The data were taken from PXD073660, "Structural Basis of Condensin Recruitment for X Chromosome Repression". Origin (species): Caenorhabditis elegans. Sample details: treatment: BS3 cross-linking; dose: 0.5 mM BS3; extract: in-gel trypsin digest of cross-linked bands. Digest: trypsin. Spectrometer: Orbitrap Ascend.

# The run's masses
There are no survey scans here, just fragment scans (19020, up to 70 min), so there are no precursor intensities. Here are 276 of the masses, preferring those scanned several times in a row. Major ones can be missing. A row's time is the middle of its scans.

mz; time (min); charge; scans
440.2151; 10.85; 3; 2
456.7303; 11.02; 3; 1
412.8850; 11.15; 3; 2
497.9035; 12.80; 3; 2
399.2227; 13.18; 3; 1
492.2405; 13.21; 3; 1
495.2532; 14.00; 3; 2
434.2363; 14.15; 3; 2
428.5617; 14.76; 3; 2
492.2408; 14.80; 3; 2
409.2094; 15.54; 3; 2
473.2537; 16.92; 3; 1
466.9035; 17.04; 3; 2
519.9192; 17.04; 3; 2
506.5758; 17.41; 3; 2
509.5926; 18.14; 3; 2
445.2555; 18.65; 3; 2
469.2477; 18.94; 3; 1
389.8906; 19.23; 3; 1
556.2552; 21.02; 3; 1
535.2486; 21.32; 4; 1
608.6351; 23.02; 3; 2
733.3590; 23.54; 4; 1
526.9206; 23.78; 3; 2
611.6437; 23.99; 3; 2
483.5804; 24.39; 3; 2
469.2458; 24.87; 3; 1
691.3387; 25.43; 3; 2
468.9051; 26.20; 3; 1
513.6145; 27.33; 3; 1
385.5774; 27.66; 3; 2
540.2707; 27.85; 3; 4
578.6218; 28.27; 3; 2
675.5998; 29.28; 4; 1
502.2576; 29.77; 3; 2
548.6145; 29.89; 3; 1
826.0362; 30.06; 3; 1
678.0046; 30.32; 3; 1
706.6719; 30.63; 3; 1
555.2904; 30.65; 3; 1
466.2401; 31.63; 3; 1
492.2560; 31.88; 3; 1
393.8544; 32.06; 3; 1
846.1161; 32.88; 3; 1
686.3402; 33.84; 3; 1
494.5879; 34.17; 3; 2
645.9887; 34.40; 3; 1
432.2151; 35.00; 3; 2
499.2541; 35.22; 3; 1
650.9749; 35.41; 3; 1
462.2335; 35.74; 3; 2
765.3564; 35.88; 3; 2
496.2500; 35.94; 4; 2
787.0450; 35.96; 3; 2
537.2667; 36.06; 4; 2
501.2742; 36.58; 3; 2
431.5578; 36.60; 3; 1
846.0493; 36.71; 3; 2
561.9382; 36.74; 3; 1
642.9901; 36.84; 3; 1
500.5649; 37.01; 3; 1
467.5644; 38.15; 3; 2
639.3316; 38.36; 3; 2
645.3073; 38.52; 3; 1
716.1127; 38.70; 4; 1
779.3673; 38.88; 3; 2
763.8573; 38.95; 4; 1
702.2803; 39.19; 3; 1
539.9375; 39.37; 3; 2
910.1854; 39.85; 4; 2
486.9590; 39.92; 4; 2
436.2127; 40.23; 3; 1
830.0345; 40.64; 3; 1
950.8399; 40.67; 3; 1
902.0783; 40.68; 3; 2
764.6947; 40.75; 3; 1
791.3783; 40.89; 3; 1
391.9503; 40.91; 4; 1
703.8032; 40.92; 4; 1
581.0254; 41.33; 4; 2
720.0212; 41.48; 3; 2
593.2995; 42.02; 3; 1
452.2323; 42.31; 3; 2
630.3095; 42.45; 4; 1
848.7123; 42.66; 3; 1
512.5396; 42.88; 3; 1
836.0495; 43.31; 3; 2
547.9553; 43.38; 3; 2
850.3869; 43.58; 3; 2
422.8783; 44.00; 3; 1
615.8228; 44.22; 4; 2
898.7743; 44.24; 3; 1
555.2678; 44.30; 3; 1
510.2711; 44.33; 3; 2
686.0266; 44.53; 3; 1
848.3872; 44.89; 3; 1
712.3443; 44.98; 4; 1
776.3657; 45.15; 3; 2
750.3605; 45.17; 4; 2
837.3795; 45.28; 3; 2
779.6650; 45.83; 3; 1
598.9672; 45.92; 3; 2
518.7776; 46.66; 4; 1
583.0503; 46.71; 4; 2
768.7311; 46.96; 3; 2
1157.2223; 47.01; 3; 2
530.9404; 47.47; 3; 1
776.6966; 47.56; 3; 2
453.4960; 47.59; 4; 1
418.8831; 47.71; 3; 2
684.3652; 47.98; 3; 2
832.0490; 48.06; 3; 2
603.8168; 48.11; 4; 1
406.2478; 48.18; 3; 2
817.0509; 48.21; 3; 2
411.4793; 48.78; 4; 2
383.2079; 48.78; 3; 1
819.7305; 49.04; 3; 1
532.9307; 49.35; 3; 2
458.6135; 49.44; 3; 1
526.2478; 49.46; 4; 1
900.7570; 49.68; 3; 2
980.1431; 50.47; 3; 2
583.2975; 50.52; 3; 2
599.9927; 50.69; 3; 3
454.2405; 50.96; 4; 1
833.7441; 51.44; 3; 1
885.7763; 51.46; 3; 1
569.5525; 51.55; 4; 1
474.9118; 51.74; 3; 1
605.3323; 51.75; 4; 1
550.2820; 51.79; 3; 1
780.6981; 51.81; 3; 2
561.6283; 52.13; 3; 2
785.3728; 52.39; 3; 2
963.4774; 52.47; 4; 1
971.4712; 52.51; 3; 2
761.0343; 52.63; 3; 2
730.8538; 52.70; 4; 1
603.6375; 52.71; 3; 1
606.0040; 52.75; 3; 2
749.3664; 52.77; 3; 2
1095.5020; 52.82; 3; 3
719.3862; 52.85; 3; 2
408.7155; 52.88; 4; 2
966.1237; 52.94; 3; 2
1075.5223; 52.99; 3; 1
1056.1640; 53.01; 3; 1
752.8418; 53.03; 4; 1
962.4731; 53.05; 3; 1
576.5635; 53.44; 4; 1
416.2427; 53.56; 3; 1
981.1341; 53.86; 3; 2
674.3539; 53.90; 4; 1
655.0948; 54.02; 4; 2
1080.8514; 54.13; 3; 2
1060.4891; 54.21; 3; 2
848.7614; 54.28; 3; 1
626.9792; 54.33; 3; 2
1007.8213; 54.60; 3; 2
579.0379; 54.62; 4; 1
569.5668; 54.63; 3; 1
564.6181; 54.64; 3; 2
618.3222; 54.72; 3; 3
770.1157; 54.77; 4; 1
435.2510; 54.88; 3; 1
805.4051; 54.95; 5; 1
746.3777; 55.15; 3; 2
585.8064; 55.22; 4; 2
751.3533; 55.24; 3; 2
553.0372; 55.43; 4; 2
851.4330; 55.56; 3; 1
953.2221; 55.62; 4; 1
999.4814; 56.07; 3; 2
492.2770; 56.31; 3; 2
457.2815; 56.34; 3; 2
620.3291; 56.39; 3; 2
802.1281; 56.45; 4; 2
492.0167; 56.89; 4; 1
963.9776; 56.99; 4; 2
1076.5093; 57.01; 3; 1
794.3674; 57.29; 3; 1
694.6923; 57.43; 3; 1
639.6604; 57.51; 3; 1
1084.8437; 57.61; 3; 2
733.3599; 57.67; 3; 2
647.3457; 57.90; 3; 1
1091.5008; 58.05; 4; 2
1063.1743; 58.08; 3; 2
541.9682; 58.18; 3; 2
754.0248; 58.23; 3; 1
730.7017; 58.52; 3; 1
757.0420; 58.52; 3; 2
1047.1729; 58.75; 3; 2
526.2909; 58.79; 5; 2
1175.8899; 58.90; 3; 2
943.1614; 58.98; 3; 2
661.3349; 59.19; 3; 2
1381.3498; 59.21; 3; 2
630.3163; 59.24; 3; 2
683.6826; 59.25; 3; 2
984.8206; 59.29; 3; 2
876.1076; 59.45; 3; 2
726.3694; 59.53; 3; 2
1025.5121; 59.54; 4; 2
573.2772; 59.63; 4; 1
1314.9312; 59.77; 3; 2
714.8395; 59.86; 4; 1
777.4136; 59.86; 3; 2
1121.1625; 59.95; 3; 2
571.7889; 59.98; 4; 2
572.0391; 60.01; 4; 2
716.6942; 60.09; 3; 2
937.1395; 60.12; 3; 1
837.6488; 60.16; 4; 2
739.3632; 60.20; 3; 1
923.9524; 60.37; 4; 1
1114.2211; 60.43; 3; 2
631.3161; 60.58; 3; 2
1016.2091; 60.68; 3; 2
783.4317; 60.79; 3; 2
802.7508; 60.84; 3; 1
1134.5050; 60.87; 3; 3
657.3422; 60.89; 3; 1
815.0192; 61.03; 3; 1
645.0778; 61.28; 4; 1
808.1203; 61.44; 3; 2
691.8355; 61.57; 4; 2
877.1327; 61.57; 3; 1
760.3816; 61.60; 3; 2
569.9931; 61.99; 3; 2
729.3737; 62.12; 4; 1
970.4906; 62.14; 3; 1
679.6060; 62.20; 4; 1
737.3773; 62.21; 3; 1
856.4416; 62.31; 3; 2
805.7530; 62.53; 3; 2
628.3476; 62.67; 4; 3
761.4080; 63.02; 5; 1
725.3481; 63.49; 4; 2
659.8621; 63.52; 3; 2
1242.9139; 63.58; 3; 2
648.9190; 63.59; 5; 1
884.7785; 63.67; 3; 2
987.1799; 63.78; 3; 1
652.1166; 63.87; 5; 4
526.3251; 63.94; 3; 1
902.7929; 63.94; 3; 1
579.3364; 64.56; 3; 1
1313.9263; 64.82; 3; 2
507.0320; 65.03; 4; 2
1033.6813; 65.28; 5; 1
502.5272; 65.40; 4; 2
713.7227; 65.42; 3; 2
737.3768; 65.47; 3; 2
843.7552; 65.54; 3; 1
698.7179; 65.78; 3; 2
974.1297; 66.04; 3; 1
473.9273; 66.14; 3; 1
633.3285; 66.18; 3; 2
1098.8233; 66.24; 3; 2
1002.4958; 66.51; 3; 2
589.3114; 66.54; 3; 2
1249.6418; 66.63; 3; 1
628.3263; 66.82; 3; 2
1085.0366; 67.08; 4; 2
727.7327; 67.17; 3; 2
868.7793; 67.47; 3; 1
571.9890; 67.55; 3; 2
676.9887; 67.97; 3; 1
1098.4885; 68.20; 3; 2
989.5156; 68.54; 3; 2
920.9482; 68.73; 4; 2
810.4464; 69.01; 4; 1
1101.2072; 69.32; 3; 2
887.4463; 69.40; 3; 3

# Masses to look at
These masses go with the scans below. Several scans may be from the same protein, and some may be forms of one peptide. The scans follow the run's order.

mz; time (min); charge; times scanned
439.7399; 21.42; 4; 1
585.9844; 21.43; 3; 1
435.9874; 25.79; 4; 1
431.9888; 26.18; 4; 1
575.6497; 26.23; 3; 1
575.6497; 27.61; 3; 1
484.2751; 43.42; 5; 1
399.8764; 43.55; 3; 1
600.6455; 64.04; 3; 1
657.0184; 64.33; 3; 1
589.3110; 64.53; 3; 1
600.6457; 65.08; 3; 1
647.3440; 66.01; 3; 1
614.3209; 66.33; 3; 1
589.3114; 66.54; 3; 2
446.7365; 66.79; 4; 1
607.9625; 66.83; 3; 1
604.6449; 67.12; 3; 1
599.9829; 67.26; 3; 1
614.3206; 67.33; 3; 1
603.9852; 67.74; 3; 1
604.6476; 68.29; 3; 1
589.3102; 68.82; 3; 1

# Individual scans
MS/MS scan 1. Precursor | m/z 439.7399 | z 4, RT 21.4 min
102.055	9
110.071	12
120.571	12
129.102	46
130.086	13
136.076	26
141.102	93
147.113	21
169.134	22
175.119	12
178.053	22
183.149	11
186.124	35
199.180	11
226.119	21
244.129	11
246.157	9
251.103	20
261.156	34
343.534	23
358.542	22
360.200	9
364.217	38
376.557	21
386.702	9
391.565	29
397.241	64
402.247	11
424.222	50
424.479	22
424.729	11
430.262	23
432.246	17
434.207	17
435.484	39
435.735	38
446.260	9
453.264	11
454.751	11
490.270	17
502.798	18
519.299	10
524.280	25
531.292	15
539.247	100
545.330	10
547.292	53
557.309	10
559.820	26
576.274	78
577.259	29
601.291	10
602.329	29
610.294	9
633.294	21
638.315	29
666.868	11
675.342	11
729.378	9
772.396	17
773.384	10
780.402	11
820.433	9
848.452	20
Proposed peptide: K(cam)LSQEHKPLVDYNK
ID confidence: likely
Alternatives: (cam)-KLSQEHKPLVDYNK - long shot
Annotation (first sequence): 102.055 (immonium E) | 110.071 (immonium H) | 129.102 (y1-H2O) | 130.086 (y1-NH3) | 136.076 (immonium Y) | 141.102 (b2-H2O++) | 147.113 (y1) | 244.129 (y2-NH3) | 261.156 (y2) | 424.222 (y3) | 424.729 (y7++) | 435.484 (prec-NH3++++) | 435.735 (prec-NH3++++ isotope) | 454.751 (b7++) | 524.280 (y13+++) | 539.247 (y4) | 557.309 (y9++) | 559.820 (b9++) | 638.315 (y5) | 666.868 (b11++) | 729.378 (y12++) | 780.402 (b6) | 848.452 (y7)

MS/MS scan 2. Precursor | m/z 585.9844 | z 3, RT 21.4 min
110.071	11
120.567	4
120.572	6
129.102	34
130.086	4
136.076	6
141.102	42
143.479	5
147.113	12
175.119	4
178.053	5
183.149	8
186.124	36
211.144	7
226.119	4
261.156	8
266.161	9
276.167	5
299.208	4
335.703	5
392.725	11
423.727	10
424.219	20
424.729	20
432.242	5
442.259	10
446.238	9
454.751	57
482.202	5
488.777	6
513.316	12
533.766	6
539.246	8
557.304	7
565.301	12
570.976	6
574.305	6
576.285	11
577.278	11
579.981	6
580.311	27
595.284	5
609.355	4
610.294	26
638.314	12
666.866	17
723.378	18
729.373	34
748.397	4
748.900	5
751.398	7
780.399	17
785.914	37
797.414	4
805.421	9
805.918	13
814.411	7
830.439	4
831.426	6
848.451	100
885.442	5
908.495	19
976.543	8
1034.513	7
Proposed peptide: K(cam)LSQEHKPLVDYNK
ID confidence: likely
Alternatives: (cam)-KLSQEHKPLVDYNK - long shot
Annotation (first sequence): 110.071 (immonium H) | 129.102 (y1-H2O) | 130.086 (y1-NH3) | 136.076 (immonium Y) | 141.102 (b2-H2O++) | 147.113 (y1) | 183.149 (internal-PL-CO) | 211.144 (internal-PL) | 261.156 (y2) | 266.161 (internal-HK) | 299.208 (b2) | 424.219 (y3) | 424.729 (y7++) | 446.238 (b7-NH3++) | 454.751 (b7++) | 482.202 (internal-SQEH) | 488.777 (y8++) | 539.246 (y4) | 557.304 (y9++) | 579.981 (prec-H2O+++) | 580.311 (prec-NH3+++) | 609.355 (b10++) | 638.314 (y5) | 666.866 (b11++) | 729.373 (y12++) | 748.397 (b12++) | 748.900 (b12++ isotope) | 751.398 (y6) | 780.399 (b6) | 785.914 (y13++) | 805.421 (b13++) | 805.918 (b13++ isotope) | 830.439 (y7-H2O) | 831.426 (y7-NH3) | 848.451 (y7) | 908.495 (b7) | 976.543 (y8)

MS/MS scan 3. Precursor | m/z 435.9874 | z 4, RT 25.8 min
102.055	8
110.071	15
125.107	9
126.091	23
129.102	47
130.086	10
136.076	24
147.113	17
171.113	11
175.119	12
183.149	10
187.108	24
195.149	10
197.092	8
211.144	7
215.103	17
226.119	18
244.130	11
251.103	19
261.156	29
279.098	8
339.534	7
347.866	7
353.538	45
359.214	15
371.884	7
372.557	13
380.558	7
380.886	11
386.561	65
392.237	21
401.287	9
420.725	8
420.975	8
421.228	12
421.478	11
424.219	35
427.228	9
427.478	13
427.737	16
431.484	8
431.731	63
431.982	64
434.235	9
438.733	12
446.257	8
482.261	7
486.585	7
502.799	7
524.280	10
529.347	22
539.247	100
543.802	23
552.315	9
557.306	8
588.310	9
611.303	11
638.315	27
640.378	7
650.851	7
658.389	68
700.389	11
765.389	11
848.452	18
Proposed peptide: (ac)-KLSQEHKPLVDYNK
ID confidence: very likely
Alternatives: none found
Annotation: 102.055 (immonium E) | 110.071 (immonium H) | 129.102 (y1-H2O) | 130.086 (y1-NH3) | 136.076 (immonium Y) | 147.113 (y1) | 171.113 (b1) | 183.149 (internal-PL-CO) | 187.108 (internal-VD-CO) | 211.144 (internal-PL) | 215.103 (internal-VD) | 244.130 (y2-NH3) | 251.103 (internal-DY-CO) | 261.156 (y2) | 279.098 (internal-DY) | 424.219 (y3) | 431.484 (prec-H2O++++) | 431.731 (prec-NH3++++) | 431.982 (prec-NH3++++ isotope) | 438.733 (b7-NH3++) | 482.261 (b4-NH3) | 486.585 (y12+++) | 524.280 (y13+++) | 539.247 (y4) | 543.802 (b9-NH3++) | 552.315 (b9++) | 557.306 (y9++) | 611.303 (b5-NH3) | 638.315 (y5) | 650.851 (b11-NH3++) | 765.389 (b6) | 848.452 (y7)

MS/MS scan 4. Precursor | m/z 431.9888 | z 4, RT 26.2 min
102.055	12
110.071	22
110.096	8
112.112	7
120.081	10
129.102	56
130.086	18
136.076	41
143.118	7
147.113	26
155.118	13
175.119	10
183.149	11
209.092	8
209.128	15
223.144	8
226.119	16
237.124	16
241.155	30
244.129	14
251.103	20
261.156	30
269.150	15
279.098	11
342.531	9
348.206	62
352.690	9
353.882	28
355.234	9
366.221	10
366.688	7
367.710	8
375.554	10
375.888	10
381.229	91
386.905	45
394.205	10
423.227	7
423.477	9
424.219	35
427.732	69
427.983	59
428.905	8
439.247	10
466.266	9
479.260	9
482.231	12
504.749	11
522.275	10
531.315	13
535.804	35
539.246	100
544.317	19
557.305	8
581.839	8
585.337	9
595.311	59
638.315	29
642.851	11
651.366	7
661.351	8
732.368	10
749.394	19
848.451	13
Compared with scan 3, this peptide measures about 15.99 Da lighter. The peaks in common include that scan's y1, y2, y3, y4, y5, y7 and y9++. Moved by the same mass, divided by the ion's charge: scan 3's b1 to 155.118, b6 to 749.394, b9++ to 544.317.
Proposed peptide: (+26)-KLSQEHKPLVDYNK
ID confidence: very likely
Alternatives: none found
Annotation: 102.055 (immonium E) | 110.071 (immonium H) | 129.102 (y1-H2O) | 130.086 (y1-NH3) | 136.076 (immonium Y) | 147.113 (y1) | 155.118 (b1) | 244.129 (y2-NH3) | 251.103 (internal-DY-CO) | 261.156 (y2) | 279.098 (internal-DY) | 355.234 (b3) | 366.688 (b6-NH3++) | 424.219 (y3) | 427.732 (prec-NH3++++) | 427.983 (prec-NH3++++ isotope) | 439.247 (b7++) | 466.266 (b4-NH3) | 479.260 (b8-NH3++) | 535.804 (b9-NH3++) | 539.246 (y4) | 544.317 (b9++) | 557.305 (y9++) | 585.337 (b10-NH3++) | 595.311 (b5-NH3) | 638.315 (y5) | 642.851 (b11-NH3++) | 651.366 (b11++) | 732.368 (b6-NH3) | 749.394 (b6) | 848.451 (y7)

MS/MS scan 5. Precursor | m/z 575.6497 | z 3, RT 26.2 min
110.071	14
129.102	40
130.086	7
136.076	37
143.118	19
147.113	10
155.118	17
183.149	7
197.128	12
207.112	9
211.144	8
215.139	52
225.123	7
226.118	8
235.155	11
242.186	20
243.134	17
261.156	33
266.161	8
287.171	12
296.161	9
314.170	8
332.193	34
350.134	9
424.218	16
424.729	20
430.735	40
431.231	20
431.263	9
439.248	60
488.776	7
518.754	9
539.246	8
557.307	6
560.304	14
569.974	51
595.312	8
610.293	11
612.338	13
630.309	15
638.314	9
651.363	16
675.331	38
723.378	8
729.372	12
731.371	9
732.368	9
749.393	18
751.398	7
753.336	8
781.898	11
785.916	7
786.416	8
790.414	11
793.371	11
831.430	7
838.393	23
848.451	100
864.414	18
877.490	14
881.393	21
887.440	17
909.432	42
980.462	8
The same neutral mass as scan 4, at another charge and at about the same time. Shared peaks include that scan's b11++, y1, y2, y3, y4, y5, y7 and y9++.
Proposed peptide: (+26)-KLSQEHKPLVDYNK
ID confidence: very likely
Alternatives: none found
Annotation: 110.071 (immonium H) | 129.102 (y1-H2O) | 130.086 (y1-NH3) | 136.076 (immonium Y) | 147.113 (y1) | 155.118 (b1) | 183.149 (internal-PL-CO) | 211.144 (internal-PL) | 261.156 (y2) | 266.161 (internal-HK) | 424.218 (y3) | 424.729 (y7++) | 430.735 (b7-NH3++) | 439.248 (b7++) | 488.776 (y8++) | 539.246 (y4) | 557.307 (y9++) | 569.974 (prec-NH3+++) | 595.312 (b5-NH3) | 612.338 (b5) | 638.314 (y5) | 651.363 (b11++) | 729.372 (y12++) | 732.368 (b6-NH3) | 749.393 (b6) | 751.398 (y6) | 785.916 (y13++) | 786.416 (y13++ isotope) | 831.430 (y7-NH3) | 848.451 (y7) | 877.490 (b7)

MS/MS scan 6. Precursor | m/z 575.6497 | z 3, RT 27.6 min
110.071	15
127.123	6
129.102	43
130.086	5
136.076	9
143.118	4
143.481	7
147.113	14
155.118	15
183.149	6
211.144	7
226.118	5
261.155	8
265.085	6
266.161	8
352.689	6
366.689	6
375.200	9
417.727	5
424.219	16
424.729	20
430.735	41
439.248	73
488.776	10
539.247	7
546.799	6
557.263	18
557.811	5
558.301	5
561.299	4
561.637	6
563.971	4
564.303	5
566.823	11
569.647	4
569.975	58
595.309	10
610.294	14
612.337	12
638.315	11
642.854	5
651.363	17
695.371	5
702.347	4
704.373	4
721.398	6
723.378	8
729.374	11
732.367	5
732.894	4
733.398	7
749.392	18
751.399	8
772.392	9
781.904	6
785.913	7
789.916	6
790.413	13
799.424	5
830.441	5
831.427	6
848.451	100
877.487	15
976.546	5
The same precursor as scan 5. Shared peaks include that scan's y4, y5, y6, y7, y7++, y8++, y12++ and y13++.
Proposed peptide: (+26)-KLSQEHKPLVDYNK
ID confidence: very likely
Alternatives: none found
Annotation: 110.071 (immonium H) | 127.123 (a1) | 129.102 (y1-H2O) | 130.086 (y1-NH3) | 136.076 (immonium Y) | 147.113 (y1) | 155.118 (b1) | 183.149 (internal-PL-CO) | 211.144 (internal-PL) | 261.155 (y2) | 266.161 (internal-HK) | 366.689 (b6-NH3++) | 375.200 (b6++) | 424.219 (y3) | 424.729 (y7++) | 430.735 (b7-NH3++) | 439.248 (b7++) | 488.776 (y8++) | 539.247 (y4) | 569.647 (prec-H2O+++) | 569.975 (prec-NH3+++) | 595.309 (b5-NH3) | 612.337 (b5) | 638.315 (y5) | 642.854 (b11-NH3++) | 651.363 (b11++) | 702.347 (internal-PLVDYN) | 721.398 (a6) | 729.374 (y12++) | 732.367 (b6-NH3) | 732.894 (b12++) | 733.398 (b12++ isotope) | 749.392 (b6) | 751.399 (y6) | 785.913 (y13++) | 789.916 (b13++) | 830.441 (y7-H2O) | 831.427 (y7-NH3) | 848.451 (y7) | 877.487 (b7) | 976.546 (y8)

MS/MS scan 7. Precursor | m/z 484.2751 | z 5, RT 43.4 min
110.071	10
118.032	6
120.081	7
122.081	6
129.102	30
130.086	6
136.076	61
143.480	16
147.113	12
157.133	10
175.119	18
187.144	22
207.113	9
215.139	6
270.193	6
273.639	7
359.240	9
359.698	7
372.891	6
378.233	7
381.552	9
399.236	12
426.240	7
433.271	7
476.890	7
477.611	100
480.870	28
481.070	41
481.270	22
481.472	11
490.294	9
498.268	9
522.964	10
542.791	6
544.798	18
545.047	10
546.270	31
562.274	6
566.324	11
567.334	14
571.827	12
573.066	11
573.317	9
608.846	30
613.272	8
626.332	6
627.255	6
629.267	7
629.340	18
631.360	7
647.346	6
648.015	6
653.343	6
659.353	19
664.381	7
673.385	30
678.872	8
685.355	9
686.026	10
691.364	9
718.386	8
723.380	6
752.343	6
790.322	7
Proposed peptide: KLSQEHKPLVDYNK(cam)LAHALR
ID confidence: likely
Alternatives: none found
Annotation: 110.071 (immonium H) | 136.076 (immonium Y) | 175.119 (y1) | 270.193 (y2-H2O) | 359.240 (y3) | 381.552 (y9+++) | 426.240 (b7++) | 433.271 (y7++) | 480.870 (prec-NH3^5) | 481.070 (prec-NH3^5 isotope) | 481.270 (prec-NH3^5 2nd isotope) | 481.472 (prec-NH3^5 3rd isotope) | 490.294 (y8++) | 522.964 (y13+++) | 567.334 (y5) | 571.827 (y9++) | 629.340 (y10++) | 678.872 (y11++) | 723.380 (b6)

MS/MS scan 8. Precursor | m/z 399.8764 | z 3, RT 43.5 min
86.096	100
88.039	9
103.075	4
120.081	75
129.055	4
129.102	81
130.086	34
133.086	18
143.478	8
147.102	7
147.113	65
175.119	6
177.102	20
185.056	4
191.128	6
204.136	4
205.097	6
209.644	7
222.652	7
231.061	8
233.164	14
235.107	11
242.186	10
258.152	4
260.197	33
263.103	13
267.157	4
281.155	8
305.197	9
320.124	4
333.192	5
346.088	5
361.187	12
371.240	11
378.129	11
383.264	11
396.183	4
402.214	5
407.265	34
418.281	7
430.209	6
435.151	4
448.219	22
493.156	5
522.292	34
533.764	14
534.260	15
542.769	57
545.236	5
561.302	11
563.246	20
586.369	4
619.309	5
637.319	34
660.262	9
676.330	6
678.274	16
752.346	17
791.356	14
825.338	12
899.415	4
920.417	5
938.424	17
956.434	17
Proposed peptide: IKGFDDDFIK
ID confidence: near certain
Alternatives: none found
Annotation: 86.096 (immonium L/I) | 88.039 (immonium D) | 120.081 (immonium F) | 129.102 (y1-H2O) | 130.086 (y1-NH3) | 147.113 (y1) | 177.102 (internal-GF-CO) | 204.136 (y3++) | 205.097 (internal-GF) | 231.061 (internal-DD) | 235.107 (internal-FD-CO) | 242.186 (b2) | 260.197 (y2) | 263.103 (internal-FD) | 281.155 (b5++) | 320.124 (internal-GFD) | 333.192 (internal-KGF) | 346.088 (internal-DDD) | 378.129 (internal-FDD) | 396.183 (b7++) | 407.265 (y3) | 435.151 (internal-GFDD) | 448.219 (internal-KGFD) | 493.156 (internal-FDDD) | 522.292 (y4) | 533.764 (y9-H2O++) | 534.260 (y9-NH3++) | 542.769 (y9++) | 561.302 (b5) | 619.309 (y5-H2O) | 637.319 (y5) | 676.330 (b6) | 752.346 (y6) | 791.356 (b7) | 899.415 (y7) | 920.417 (b8-H2O) | 938.424 (b8) | 956.434 (y8)

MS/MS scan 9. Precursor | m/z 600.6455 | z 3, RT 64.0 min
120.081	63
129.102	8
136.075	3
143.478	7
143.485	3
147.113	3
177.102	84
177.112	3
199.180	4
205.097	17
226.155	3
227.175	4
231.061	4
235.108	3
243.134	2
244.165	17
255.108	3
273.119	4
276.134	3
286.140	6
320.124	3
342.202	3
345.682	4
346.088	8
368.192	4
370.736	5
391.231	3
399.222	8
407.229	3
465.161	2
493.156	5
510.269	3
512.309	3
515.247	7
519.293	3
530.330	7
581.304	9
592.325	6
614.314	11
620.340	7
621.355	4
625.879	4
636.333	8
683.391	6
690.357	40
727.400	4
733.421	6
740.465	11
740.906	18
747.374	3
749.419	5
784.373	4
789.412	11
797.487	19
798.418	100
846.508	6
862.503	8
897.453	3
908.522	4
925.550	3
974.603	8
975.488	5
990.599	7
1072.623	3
Proposed peptide: unassigned

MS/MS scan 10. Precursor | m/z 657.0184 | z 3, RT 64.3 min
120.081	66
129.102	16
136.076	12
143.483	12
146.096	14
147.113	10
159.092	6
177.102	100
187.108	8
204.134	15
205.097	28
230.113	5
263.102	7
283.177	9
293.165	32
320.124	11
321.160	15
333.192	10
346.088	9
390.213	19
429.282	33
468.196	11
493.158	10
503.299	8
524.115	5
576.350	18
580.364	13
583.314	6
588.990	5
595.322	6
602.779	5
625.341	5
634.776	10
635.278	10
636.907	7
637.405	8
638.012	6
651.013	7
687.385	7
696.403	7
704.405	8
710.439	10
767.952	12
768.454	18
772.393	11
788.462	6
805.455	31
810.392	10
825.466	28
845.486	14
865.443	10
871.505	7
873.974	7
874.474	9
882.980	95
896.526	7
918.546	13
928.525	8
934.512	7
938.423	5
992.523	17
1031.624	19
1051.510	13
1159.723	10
Proposed peptide: GFDDDFIKLLTQFPK(cam)K
ID confidence: toss-up
Alternatives: GFDDDFIKLLTQFPKK(cam) - long shot
Annotation (first sequence): 120.081 (immonium F) | 129.102 (y1-H2O) | 147.113 (y1) | 177.102 (a2) | 205.097 (b2) | 230.113 (internal-TQ) | 263.102 (internal-FD) | 283.177 (internal-PK(cam)) | 320.124 (b3) | 346.088 (internal-DDD) | 429.282 (y3) | 493.158 (internal-FDDD) | 576.350 (y4) | 580.364 (y9++) | 588.990 (y14+++) | 636.907 (y10++) | 637.405 (y10++ isotope) | 638.012 (y15+++) | 651.013 (prec-H2O+++) | 687.385 (y5-NH3) | 704.405 (y5) | 710.439 (y11++) | 767.952 (y12++) | 768.454 (y12++ isotope) | 805.455 (y6) | 825.466 (y13++) | 873.974 (y14-H2O++) | 874.474 (y14-NH3++) | 882.980 (y14++) | 918.546 (y7) | 938.423 (b8) | 1031.624 (y8) | 1051.510 (b9) | 1159.723 (y9)

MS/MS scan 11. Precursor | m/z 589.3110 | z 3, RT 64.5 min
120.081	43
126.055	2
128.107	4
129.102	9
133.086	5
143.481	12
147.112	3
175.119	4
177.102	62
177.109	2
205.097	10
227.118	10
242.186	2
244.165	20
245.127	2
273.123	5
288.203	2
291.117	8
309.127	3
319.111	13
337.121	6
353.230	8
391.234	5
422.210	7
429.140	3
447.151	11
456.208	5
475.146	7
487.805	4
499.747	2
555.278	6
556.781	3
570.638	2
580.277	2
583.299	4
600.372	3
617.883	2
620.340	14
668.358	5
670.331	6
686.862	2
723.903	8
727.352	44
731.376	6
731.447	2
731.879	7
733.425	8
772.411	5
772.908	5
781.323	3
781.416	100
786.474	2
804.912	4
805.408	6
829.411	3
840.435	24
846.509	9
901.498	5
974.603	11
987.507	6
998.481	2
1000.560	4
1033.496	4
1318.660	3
Proposed peptide: GFDDD(-h2o)FIKLLTQFPK
ID confidence: toss-up
Alternatives: GFDD(-h2o)DFIKLLTQFPK - toss-up
Annotation (first sequence): 120.081 (immonium F) | 129.102 (y1-H2O) | 147.112 (y1) | 177.102 (a2) | 205.097 (b2) | 242.186 (internal-IK) | 244.165 (y2) | 245.127 (internal-FP) | 391.234 (y3) | 475.146 (internal-FDDD(-h2o)) | 487.805 (y8++) | 617.883 (y10++) | 620.340 (y5) | 723.903 (y12++) | 733.425 (y6) | 772.411 (y13-H2O++) | 772.908 (y13-NH3++) | 781.416 (y13++) | 846.509 (y7) | 974.603 (y8) | 1033.496 (b9)

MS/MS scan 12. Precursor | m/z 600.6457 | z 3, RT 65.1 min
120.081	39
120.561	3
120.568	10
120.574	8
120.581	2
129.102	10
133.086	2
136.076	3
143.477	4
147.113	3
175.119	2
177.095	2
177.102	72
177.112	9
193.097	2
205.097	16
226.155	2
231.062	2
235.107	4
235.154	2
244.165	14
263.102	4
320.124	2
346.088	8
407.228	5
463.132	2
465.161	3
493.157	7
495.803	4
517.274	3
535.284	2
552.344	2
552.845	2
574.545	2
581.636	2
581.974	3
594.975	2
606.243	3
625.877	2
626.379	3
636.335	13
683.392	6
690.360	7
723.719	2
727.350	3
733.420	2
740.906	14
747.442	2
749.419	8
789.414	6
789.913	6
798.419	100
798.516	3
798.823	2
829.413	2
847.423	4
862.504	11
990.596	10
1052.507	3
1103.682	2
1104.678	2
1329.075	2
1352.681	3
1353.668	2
Proposed peptide: unknown

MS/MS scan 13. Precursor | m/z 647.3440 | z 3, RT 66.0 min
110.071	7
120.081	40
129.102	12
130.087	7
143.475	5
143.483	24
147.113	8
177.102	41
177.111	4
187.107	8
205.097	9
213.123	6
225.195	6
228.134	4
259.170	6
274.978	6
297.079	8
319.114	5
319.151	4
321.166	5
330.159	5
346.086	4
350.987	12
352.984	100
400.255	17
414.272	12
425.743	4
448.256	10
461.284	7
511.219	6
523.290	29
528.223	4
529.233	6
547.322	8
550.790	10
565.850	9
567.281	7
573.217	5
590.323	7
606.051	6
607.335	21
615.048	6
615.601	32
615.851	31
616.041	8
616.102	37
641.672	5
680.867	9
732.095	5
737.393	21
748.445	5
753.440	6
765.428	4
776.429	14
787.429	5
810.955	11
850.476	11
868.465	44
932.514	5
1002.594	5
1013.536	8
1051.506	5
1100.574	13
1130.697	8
Proposed peptide: GFDDDFIKLLTQFPK(fo)K
ID confidence: very likely
Alternatives: none found
Annotation: 120.081 (immonium F) | 129.102 (y1-H2O) | 130.087 (y1-NH3) | 147.113 (y1) | 177.102 (a2) | 205.097 (b2) | 346.086 (internal-DDD) | 400.255 (y3) | 547.322 (y4) | 565.850 (y9++) | 641.672 (prec-NH3+++) | 753.440 (y12++) | 776.429 (y6) | 810.955 (y13++) | 868.465 (y14++) | 1002.594 (y8) | 1051.506 (b9) | 1130.697 (y9)

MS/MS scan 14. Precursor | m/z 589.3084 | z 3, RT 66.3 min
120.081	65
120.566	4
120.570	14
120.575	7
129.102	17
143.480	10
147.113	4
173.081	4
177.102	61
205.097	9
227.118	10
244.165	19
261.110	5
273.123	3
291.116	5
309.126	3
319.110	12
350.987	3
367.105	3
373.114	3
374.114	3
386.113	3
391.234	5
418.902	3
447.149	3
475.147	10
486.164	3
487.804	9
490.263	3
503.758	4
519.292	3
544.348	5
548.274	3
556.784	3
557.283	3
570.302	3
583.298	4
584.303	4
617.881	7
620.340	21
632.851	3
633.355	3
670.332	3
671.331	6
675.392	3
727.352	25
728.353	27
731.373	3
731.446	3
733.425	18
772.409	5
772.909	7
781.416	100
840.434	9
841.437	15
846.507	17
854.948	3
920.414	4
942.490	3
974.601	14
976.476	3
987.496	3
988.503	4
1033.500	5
Proposed peptide: GFD(-h2o)DDFIKLLTQFPK
ID confidence: toss-up
Alternatives: GFDD(-h2o)DFIKLLTQFPK - toss-up; GFDDD(-h2o)FIKLLTQFPK - long shot
Annotation (first sequence): 120.081 (immonium F) | 129.102 (y1-H2O) | 147.113 (y1) | 177.102 (a2) | 205.097 (b2) | 244.165 (y2) | 391.234 (y3) | 475.147 (internal-FD(-h2o)DD) | 487.804 (y8++) | 490.263 (internal-LTQF) | 519.292 (y4) | 544.348 (y9++) | 570.302 (y14+++) | 617.881 (y10++) | 620.340 (y5) | 675.392 (y11++) | 733.425 (y6) | 772.409 (y13-H2O++) | 772.909 (y13-NH3++) | 781.416 (y13++) | 846.507 (y7) | 854.948 (y14++) | 920.414 (b8) | 974.601 (y8) | 1033.500 (b9)

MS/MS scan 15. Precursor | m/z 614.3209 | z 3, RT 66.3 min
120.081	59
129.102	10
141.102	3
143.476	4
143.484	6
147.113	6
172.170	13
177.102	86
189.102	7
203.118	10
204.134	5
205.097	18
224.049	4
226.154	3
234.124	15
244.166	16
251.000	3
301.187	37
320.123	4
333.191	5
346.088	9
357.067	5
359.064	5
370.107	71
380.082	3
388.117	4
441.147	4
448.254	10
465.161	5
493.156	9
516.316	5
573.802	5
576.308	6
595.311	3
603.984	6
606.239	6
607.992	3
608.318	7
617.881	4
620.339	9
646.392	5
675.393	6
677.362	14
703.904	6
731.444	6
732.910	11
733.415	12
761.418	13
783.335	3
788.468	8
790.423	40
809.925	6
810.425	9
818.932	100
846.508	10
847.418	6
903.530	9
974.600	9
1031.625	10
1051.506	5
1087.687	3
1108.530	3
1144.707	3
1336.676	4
Proposed peptide: no confident match

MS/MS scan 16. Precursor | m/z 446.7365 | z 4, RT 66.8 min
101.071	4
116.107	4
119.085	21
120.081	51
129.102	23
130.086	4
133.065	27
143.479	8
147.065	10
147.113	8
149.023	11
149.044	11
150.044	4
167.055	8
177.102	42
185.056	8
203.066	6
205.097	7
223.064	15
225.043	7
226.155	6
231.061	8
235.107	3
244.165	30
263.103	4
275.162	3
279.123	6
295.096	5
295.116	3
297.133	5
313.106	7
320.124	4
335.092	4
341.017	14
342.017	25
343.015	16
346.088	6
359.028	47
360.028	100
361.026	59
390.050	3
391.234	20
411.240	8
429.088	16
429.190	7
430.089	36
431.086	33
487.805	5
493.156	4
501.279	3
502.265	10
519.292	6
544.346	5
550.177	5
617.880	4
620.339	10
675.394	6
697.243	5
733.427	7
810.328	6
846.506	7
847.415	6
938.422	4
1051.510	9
Against scan 13, the neutral mass is about 156.09 Da lighter. Shared peaks include scan 13's b2, b9 and y1. Moved by the same mass, divided by the ion's charge: scan 13's y3 to 244.165 (y2 here), y4 to 391.234 (y3 here), y6 to 620.339 (y5 here), y8 to 846.506 (y7 here), y9++ to 487.805 (y8++ here).
Proposed peptide: GFDDDFIKLLTQFPK
ID confidence: near certain
Alternatives: none found
Annotation: 101.071 (immonium Q) | 120.081 (immonium F) | 129.102 (y1-H2O) | 130.086 (y1-NH3) | 147.113 (y1) | 177.102 (a2) | 205.097 (b2) | 226.155 (y2-H2O) | 244.165 (y2) | 320.124 (b3) | 346.088 (internal-DDD) | 391.234 (y3) | 487.805 (y8++) | 493.156 (internal-FDDD) | 501.279 (y4-H2O) | 502.265 (y4-NH3) | 519.292 (y4) | 544.346 (y9++) | 550.177 (b5) | 617.880 (y10++) | 620.339 (y5) | 675.394 (y11++) | 697.243 (b6) | 733.427 (y6) | 810.328 (b7) | 846.506 (y7) | 938.422 (b8) | 1051.510 (b9)

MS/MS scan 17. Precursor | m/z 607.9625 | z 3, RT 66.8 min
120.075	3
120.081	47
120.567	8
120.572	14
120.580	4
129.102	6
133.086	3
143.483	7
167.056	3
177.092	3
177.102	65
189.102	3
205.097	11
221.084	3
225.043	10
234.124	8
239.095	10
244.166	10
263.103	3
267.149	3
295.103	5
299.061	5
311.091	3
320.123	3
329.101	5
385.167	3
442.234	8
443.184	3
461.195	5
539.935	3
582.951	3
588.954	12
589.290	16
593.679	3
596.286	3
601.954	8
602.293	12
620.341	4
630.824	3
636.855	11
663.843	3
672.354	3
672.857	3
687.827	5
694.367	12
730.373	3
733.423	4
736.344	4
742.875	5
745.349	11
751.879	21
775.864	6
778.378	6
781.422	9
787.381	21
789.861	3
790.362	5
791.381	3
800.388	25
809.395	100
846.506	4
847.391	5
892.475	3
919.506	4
Against scan 16, this peptide measures about 37.95 Da heavier. Recurring here: scan 16's b2, b3, y2, y5, y6 and y7. Moved by the same mass, divided by the ion's charge: that scan's y11++ to 694.367.
Proposed peptide: GFDDDFIKLLTQFPK, carrying a calcium ion in place of two protons (+37.947 Da) at an undetermined site
ID confidence: very likely
Alternatives: none found
Annotation: 120.081 (immonium F) | 129.102 (y1-H2O) | 177.102 (a2) | 205.097 (b2) | 244.166 (y2) | 263.103 (internal-FD) | 320.123 (b3) | 539.935 (y13+++) | 588.954 (y14+++) | 589.290 (y14+++ isotope) | 601.954 (prec-H2O+++) | 602.293 (prec-H2O+++ isotope) | 620.341 (y5) | 694.367 (y11++) | 733.423 (y6) | 742.875 (y12-H2O++) | 751.879 (y12++) | 789.861 (b13++) | 790.362 (b13++ isotope) | 800.388 (y13-H2O++) | 809.395 (y13++) | 846.506 (y7)

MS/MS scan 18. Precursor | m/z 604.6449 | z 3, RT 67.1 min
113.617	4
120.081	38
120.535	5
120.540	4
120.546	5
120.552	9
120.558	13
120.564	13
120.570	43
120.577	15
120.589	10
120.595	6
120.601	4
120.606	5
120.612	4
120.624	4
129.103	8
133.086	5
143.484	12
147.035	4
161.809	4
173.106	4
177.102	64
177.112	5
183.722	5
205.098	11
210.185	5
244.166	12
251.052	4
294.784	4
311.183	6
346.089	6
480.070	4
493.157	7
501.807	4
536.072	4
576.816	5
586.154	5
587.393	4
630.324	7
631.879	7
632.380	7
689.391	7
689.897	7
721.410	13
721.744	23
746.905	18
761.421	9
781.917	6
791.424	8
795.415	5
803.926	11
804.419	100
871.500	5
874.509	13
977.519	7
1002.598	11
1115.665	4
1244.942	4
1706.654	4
Against scan 16, this peptide measures about 28.00 Da heavier. The peaks in common include that scan's b2 and y2. Shifted by that mass, divided by the ion's charge: that scan's y6 to 761.421, y7 to 874.509, y8++ to 501.807, y10++ to 631.879, y11++ to 689.391.
Proposed peptide: GFDDDFIKLLT(fo)QFPK
ID confidence: very likely
Alternatives: none found
Annotation: 120.081 (immonium F) | 129.103 (y1-H2O) | 177.102 (a2) | 205.098 (b2) | 244.166 (y2) | 346.089 (internal-DDD) | 493.157 (internal-FDDD) | 501.807 (y8++) | 630.324 (y5-H2O) | 631.879 (y10++) | 632.380 (y10++ isotope) | 689.391 (y11++) | 689.897 (y11++ isotope) | 746.905 (y12++) | 761.421 (y6) | 795.415 (y13-H2O++) | 804.419 (y13++) | 874.509 (y7) | 1002.598 (y8)

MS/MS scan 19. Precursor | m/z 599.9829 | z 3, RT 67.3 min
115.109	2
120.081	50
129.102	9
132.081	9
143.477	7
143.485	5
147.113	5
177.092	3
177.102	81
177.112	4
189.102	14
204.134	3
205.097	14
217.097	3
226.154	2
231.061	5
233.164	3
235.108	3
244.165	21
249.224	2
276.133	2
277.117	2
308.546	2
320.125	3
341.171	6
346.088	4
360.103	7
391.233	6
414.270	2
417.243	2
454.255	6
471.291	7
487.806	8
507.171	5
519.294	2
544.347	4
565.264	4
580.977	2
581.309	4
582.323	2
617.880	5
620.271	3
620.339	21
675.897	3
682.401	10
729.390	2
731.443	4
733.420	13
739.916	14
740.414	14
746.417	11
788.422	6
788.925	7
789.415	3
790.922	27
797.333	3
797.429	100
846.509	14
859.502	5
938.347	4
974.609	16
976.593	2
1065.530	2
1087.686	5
Proposed peptide: none found

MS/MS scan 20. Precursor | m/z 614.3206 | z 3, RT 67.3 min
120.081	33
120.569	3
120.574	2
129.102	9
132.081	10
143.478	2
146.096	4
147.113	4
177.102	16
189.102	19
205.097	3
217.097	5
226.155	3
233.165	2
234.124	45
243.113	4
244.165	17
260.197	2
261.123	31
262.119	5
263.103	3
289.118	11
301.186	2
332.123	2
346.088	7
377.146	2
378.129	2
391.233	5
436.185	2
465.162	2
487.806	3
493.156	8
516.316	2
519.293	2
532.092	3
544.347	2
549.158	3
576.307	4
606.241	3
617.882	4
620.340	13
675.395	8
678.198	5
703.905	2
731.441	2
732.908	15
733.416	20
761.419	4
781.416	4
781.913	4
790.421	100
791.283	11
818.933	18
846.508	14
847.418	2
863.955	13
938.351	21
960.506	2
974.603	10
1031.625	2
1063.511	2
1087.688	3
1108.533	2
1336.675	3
Relative to scan 16, this peptide measures about 57.02 Da heavier. Shared peaks include that scan's y3, y4, y5, y7, y8++, y9++, y10++ and y11++. Moved by the same mass: scan 16's b2 to 262.119, b3 to 377.146, b9 to 1108.533.
Proposed peptide: (cam)-GFDDDFIKLLTQFPK
ID confidence: likely
Alternatives: GFD(cam)DDFIKLLTQFPK - long shot
Annotation (first sequence): 120.081 (immonium F) | 129.102 (y1-H2O) | 147.113 (y1) | 226.155 (y2-H2O) | 234.124 (a2) | 244.165 (y2) | 262.119 (b2) | 263.103 (internal-FD) | 346.088 (internal-DDD) | 377.146 (b3) | 378.129 (internal-FDD) | 391.233 (y3) | 487.806 (y8++) | 493.156 (internal-FDDD) | 519.293 (y4) | 544.347 (y9++) | 576.307 (y14+++) | 617.882 (y10++) | 620.340 (y5) | 675.395 (y11++) | 732.908 (y12++) | 733.416 (y12++ isotope) | 781.416 (y13-H2O++) | 781.913 (y13-NH3++) | 790.421 (y13++) | 846.508 (y7) | 863.955 (y14++) | 974.603 (y8) | 1087.688 (y9) | 1108.533 (b9)

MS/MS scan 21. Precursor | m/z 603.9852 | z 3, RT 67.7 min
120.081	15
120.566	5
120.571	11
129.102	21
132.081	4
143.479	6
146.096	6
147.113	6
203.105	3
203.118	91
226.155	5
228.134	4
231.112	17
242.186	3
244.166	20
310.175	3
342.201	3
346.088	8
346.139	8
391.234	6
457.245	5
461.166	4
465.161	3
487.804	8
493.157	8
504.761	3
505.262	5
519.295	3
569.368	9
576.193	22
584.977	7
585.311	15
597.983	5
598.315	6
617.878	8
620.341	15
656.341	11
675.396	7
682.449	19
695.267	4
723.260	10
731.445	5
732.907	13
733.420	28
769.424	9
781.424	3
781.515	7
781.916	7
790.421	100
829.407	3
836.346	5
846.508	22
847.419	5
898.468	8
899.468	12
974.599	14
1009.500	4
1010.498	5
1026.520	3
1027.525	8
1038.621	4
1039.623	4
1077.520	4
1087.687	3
Compared with scan 16, the neutral mass is about 26.02 Da heavier. Shared peaks include scan 16's y3, y4, y5, y6, y7, y8++, y10++ and y11++. Shifted by that mass: scan 16's b2 to 231.112, b3 to 346.139, b5 to 576.193, b6 to 723.260, b7 to 836.346.
Proposed peptide: (+26)-GFDDDFIKLLTQFPK
ID confidence: very likely
Alternatives: none found
Annotation: 120.081 (immonium F) | 129.102 (y1-H2O) | 147.113 (y1) | 203.118 (a2) | 226.155 (y2-H2O) | 231.112 (b2) | 242.186 (internal-IK) | 244.166 (y2) | 346.088 (internal-DDD) | 346.139 (b3) | 391.234 (y3) | 461.166 (b4) | 487.804 (y8++) | 493.157 (internal-FDDD) | 519.295 (y4) | 576.193 (b5) | 597.983 (prec-H2O+++) | 598.315 (prec-NH3+++) | 617.878 (y10++) | 620.341 (y5) | 675.396 (y11++) | 695.267 (a6) | 723.260 (b6) | 732.907 (y12++) | 733.420 (y6) | 790.421 (y13++) | 836.346 (b7) | 846.508 (y7) | 974.599 (y8) | 1077.520 (b9) | 1087.687 (y9)

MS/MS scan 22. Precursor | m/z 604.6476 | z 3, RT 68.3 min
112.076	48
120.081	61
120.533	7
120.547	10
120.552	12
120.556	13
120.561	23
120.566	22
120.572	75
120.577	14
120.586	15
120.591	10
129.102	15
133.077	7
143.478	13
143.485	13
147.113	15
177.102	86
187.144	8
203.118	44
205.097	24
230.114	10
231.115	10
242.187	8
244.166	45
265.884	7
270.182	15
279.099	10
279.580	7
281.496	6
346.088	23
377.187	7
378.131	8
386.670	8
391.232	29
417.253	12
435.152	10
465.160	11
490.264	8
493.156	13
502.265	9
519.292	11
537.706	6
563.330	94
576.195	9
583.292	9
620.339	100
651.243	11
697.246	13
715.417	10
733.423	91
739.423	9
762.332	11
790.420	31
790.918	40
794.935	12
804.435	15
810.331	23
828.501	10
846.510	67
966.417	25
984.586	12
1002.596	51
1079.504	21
Same precursor as scan 18. A modification may sit on another residue here, which would move the fragments between the two sites. Shared peaks include scan 18's b2, y2 and y8.
Proposed peptide: GFDDDFIK(fo)LLTQFPK
ID confidence: very likely
Alternatives: none found
Annotation: 120.081 (immonium F) | 129.102 (y1-H2O) | 147.113 (y1) | 177.102 (a2) | 205.097 (b2) | 230.114 (internal-TQ) | 242.187 (internal-IK(fo)-CO) | 244.166 (y2) | 270.182 (internal-IK(fo)) | 346.088 (internal-DDD) | 378.131 (internal-FDD) | 391.232 (y3) | 435.152 (b4) | 490.264 (internal-LTQF) | 493.156 (internal-FDDD) | 502.265 (y4-NH3) | 519.292 (y4) | 620.339 (y5) | 697.246 (b6) | 715.417 (y6-H2O) | 733.423 (y6) | 810.331 (b7) | 828.501 (y7-H2O) | 846.510 (y7) | 966.417 (b8) | 984.586 (y8-H2O) | 1002.596 (y8) | 1079.504 (b9)

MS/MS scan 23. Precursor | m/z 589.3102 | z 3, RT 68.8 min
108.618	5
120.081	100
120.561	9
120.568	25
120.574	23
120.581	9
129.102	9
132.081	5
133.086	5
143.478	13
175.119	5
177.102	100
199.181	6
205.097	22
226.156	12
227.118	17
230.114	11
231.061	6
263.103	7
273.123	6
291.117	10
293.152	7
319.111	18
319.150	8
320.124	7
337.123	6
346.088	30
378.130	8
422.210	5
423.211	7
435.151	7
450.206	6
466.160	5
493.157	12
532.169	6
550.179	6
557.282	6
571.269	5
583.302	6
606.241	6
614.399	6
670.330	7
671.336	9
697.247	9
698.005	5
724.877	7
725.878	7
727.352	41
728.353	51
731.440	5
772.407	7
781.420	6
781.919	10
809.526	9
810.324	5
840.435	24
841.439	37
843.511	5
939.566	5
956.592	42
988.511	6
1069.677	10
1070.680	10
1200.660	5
Proposed peptide: unassigned

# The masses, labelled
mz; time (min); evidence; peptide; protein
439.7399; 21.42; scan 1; K(cam)LSQEHKPLVDYNK (site uncertain); sdc-3
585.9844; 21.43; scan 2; K(cam)LSQEHKPLVDYNK (site uncertain); sdc-3
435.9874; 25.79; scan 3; (ac)-KLSQEHKPLVDYNK; sdc-3
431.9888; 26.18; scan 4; (+26)-KLSQEHKPLVDYNK; sdc-3
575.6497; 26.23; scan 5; (+26)-KLSQEHKPLVDYNK; sdc-3
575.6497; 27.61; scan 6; (+26)-KLSQEHKPLVDYNK; sdc-3
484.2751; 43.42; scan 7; KLSQEHKPLVDYNK(cam)LAHALR (uncertain); sdc-3, if the peptide is right
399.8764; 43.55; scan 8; IKGFDDDFIK; sdc-3
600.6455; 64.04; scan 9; no label; -
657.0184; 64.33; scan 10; GFDDDFIKLLTQFPK(cam)K (uncertain); sdc-3, if the peptide is right
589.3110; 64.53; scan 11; GFDDD(-h2o)FIKLLTQFPK (site uncertain); sdc-3
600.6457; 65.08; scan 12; no label; -
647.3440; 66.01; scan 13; GFDDDFIKLLTQFPK(fo)K; sdc-3
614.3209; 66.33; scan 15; no label; -
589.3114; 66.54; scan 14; GFD(-h2o)DDFIKLLTQFPK (site uncertain); sdc-3
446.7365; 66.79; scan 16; GFDDDFIKLLTQFPK; sdc-3
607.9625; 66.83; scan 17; GFDDDFIKLLTQFPK + a calcium ion in place of two protons (+37.947 Da) (site open); sdc-3
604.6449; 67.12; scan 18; GFDDDFIKLLT(fo)QFPK; sdc-3
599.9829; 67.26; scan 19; no label; -
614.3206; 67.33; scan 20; (cam)-GFDDDFIKLLTQFPK (uncertain); sdc-3, if the peptide is right
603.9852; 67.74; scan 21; (+26)-GFDDDFIKLLTQFPK; sdc-3
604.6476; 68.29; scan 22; GFDDDFIK(fo)LLTQFPK; sdc-3
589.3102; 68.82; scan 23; no label; -

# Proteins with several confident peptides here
- Scans 1, 2, 3, 4, 5, 6, 8, 11, 13, 14, 16, 17, 18, 21 and 22: 4 peptides of Zinc finger protein sdc-3 (sdc-3, P34706). These scans cover residues 1862-1892 of its 2150 residues. Scans 7, 10 and 20 may belong here too.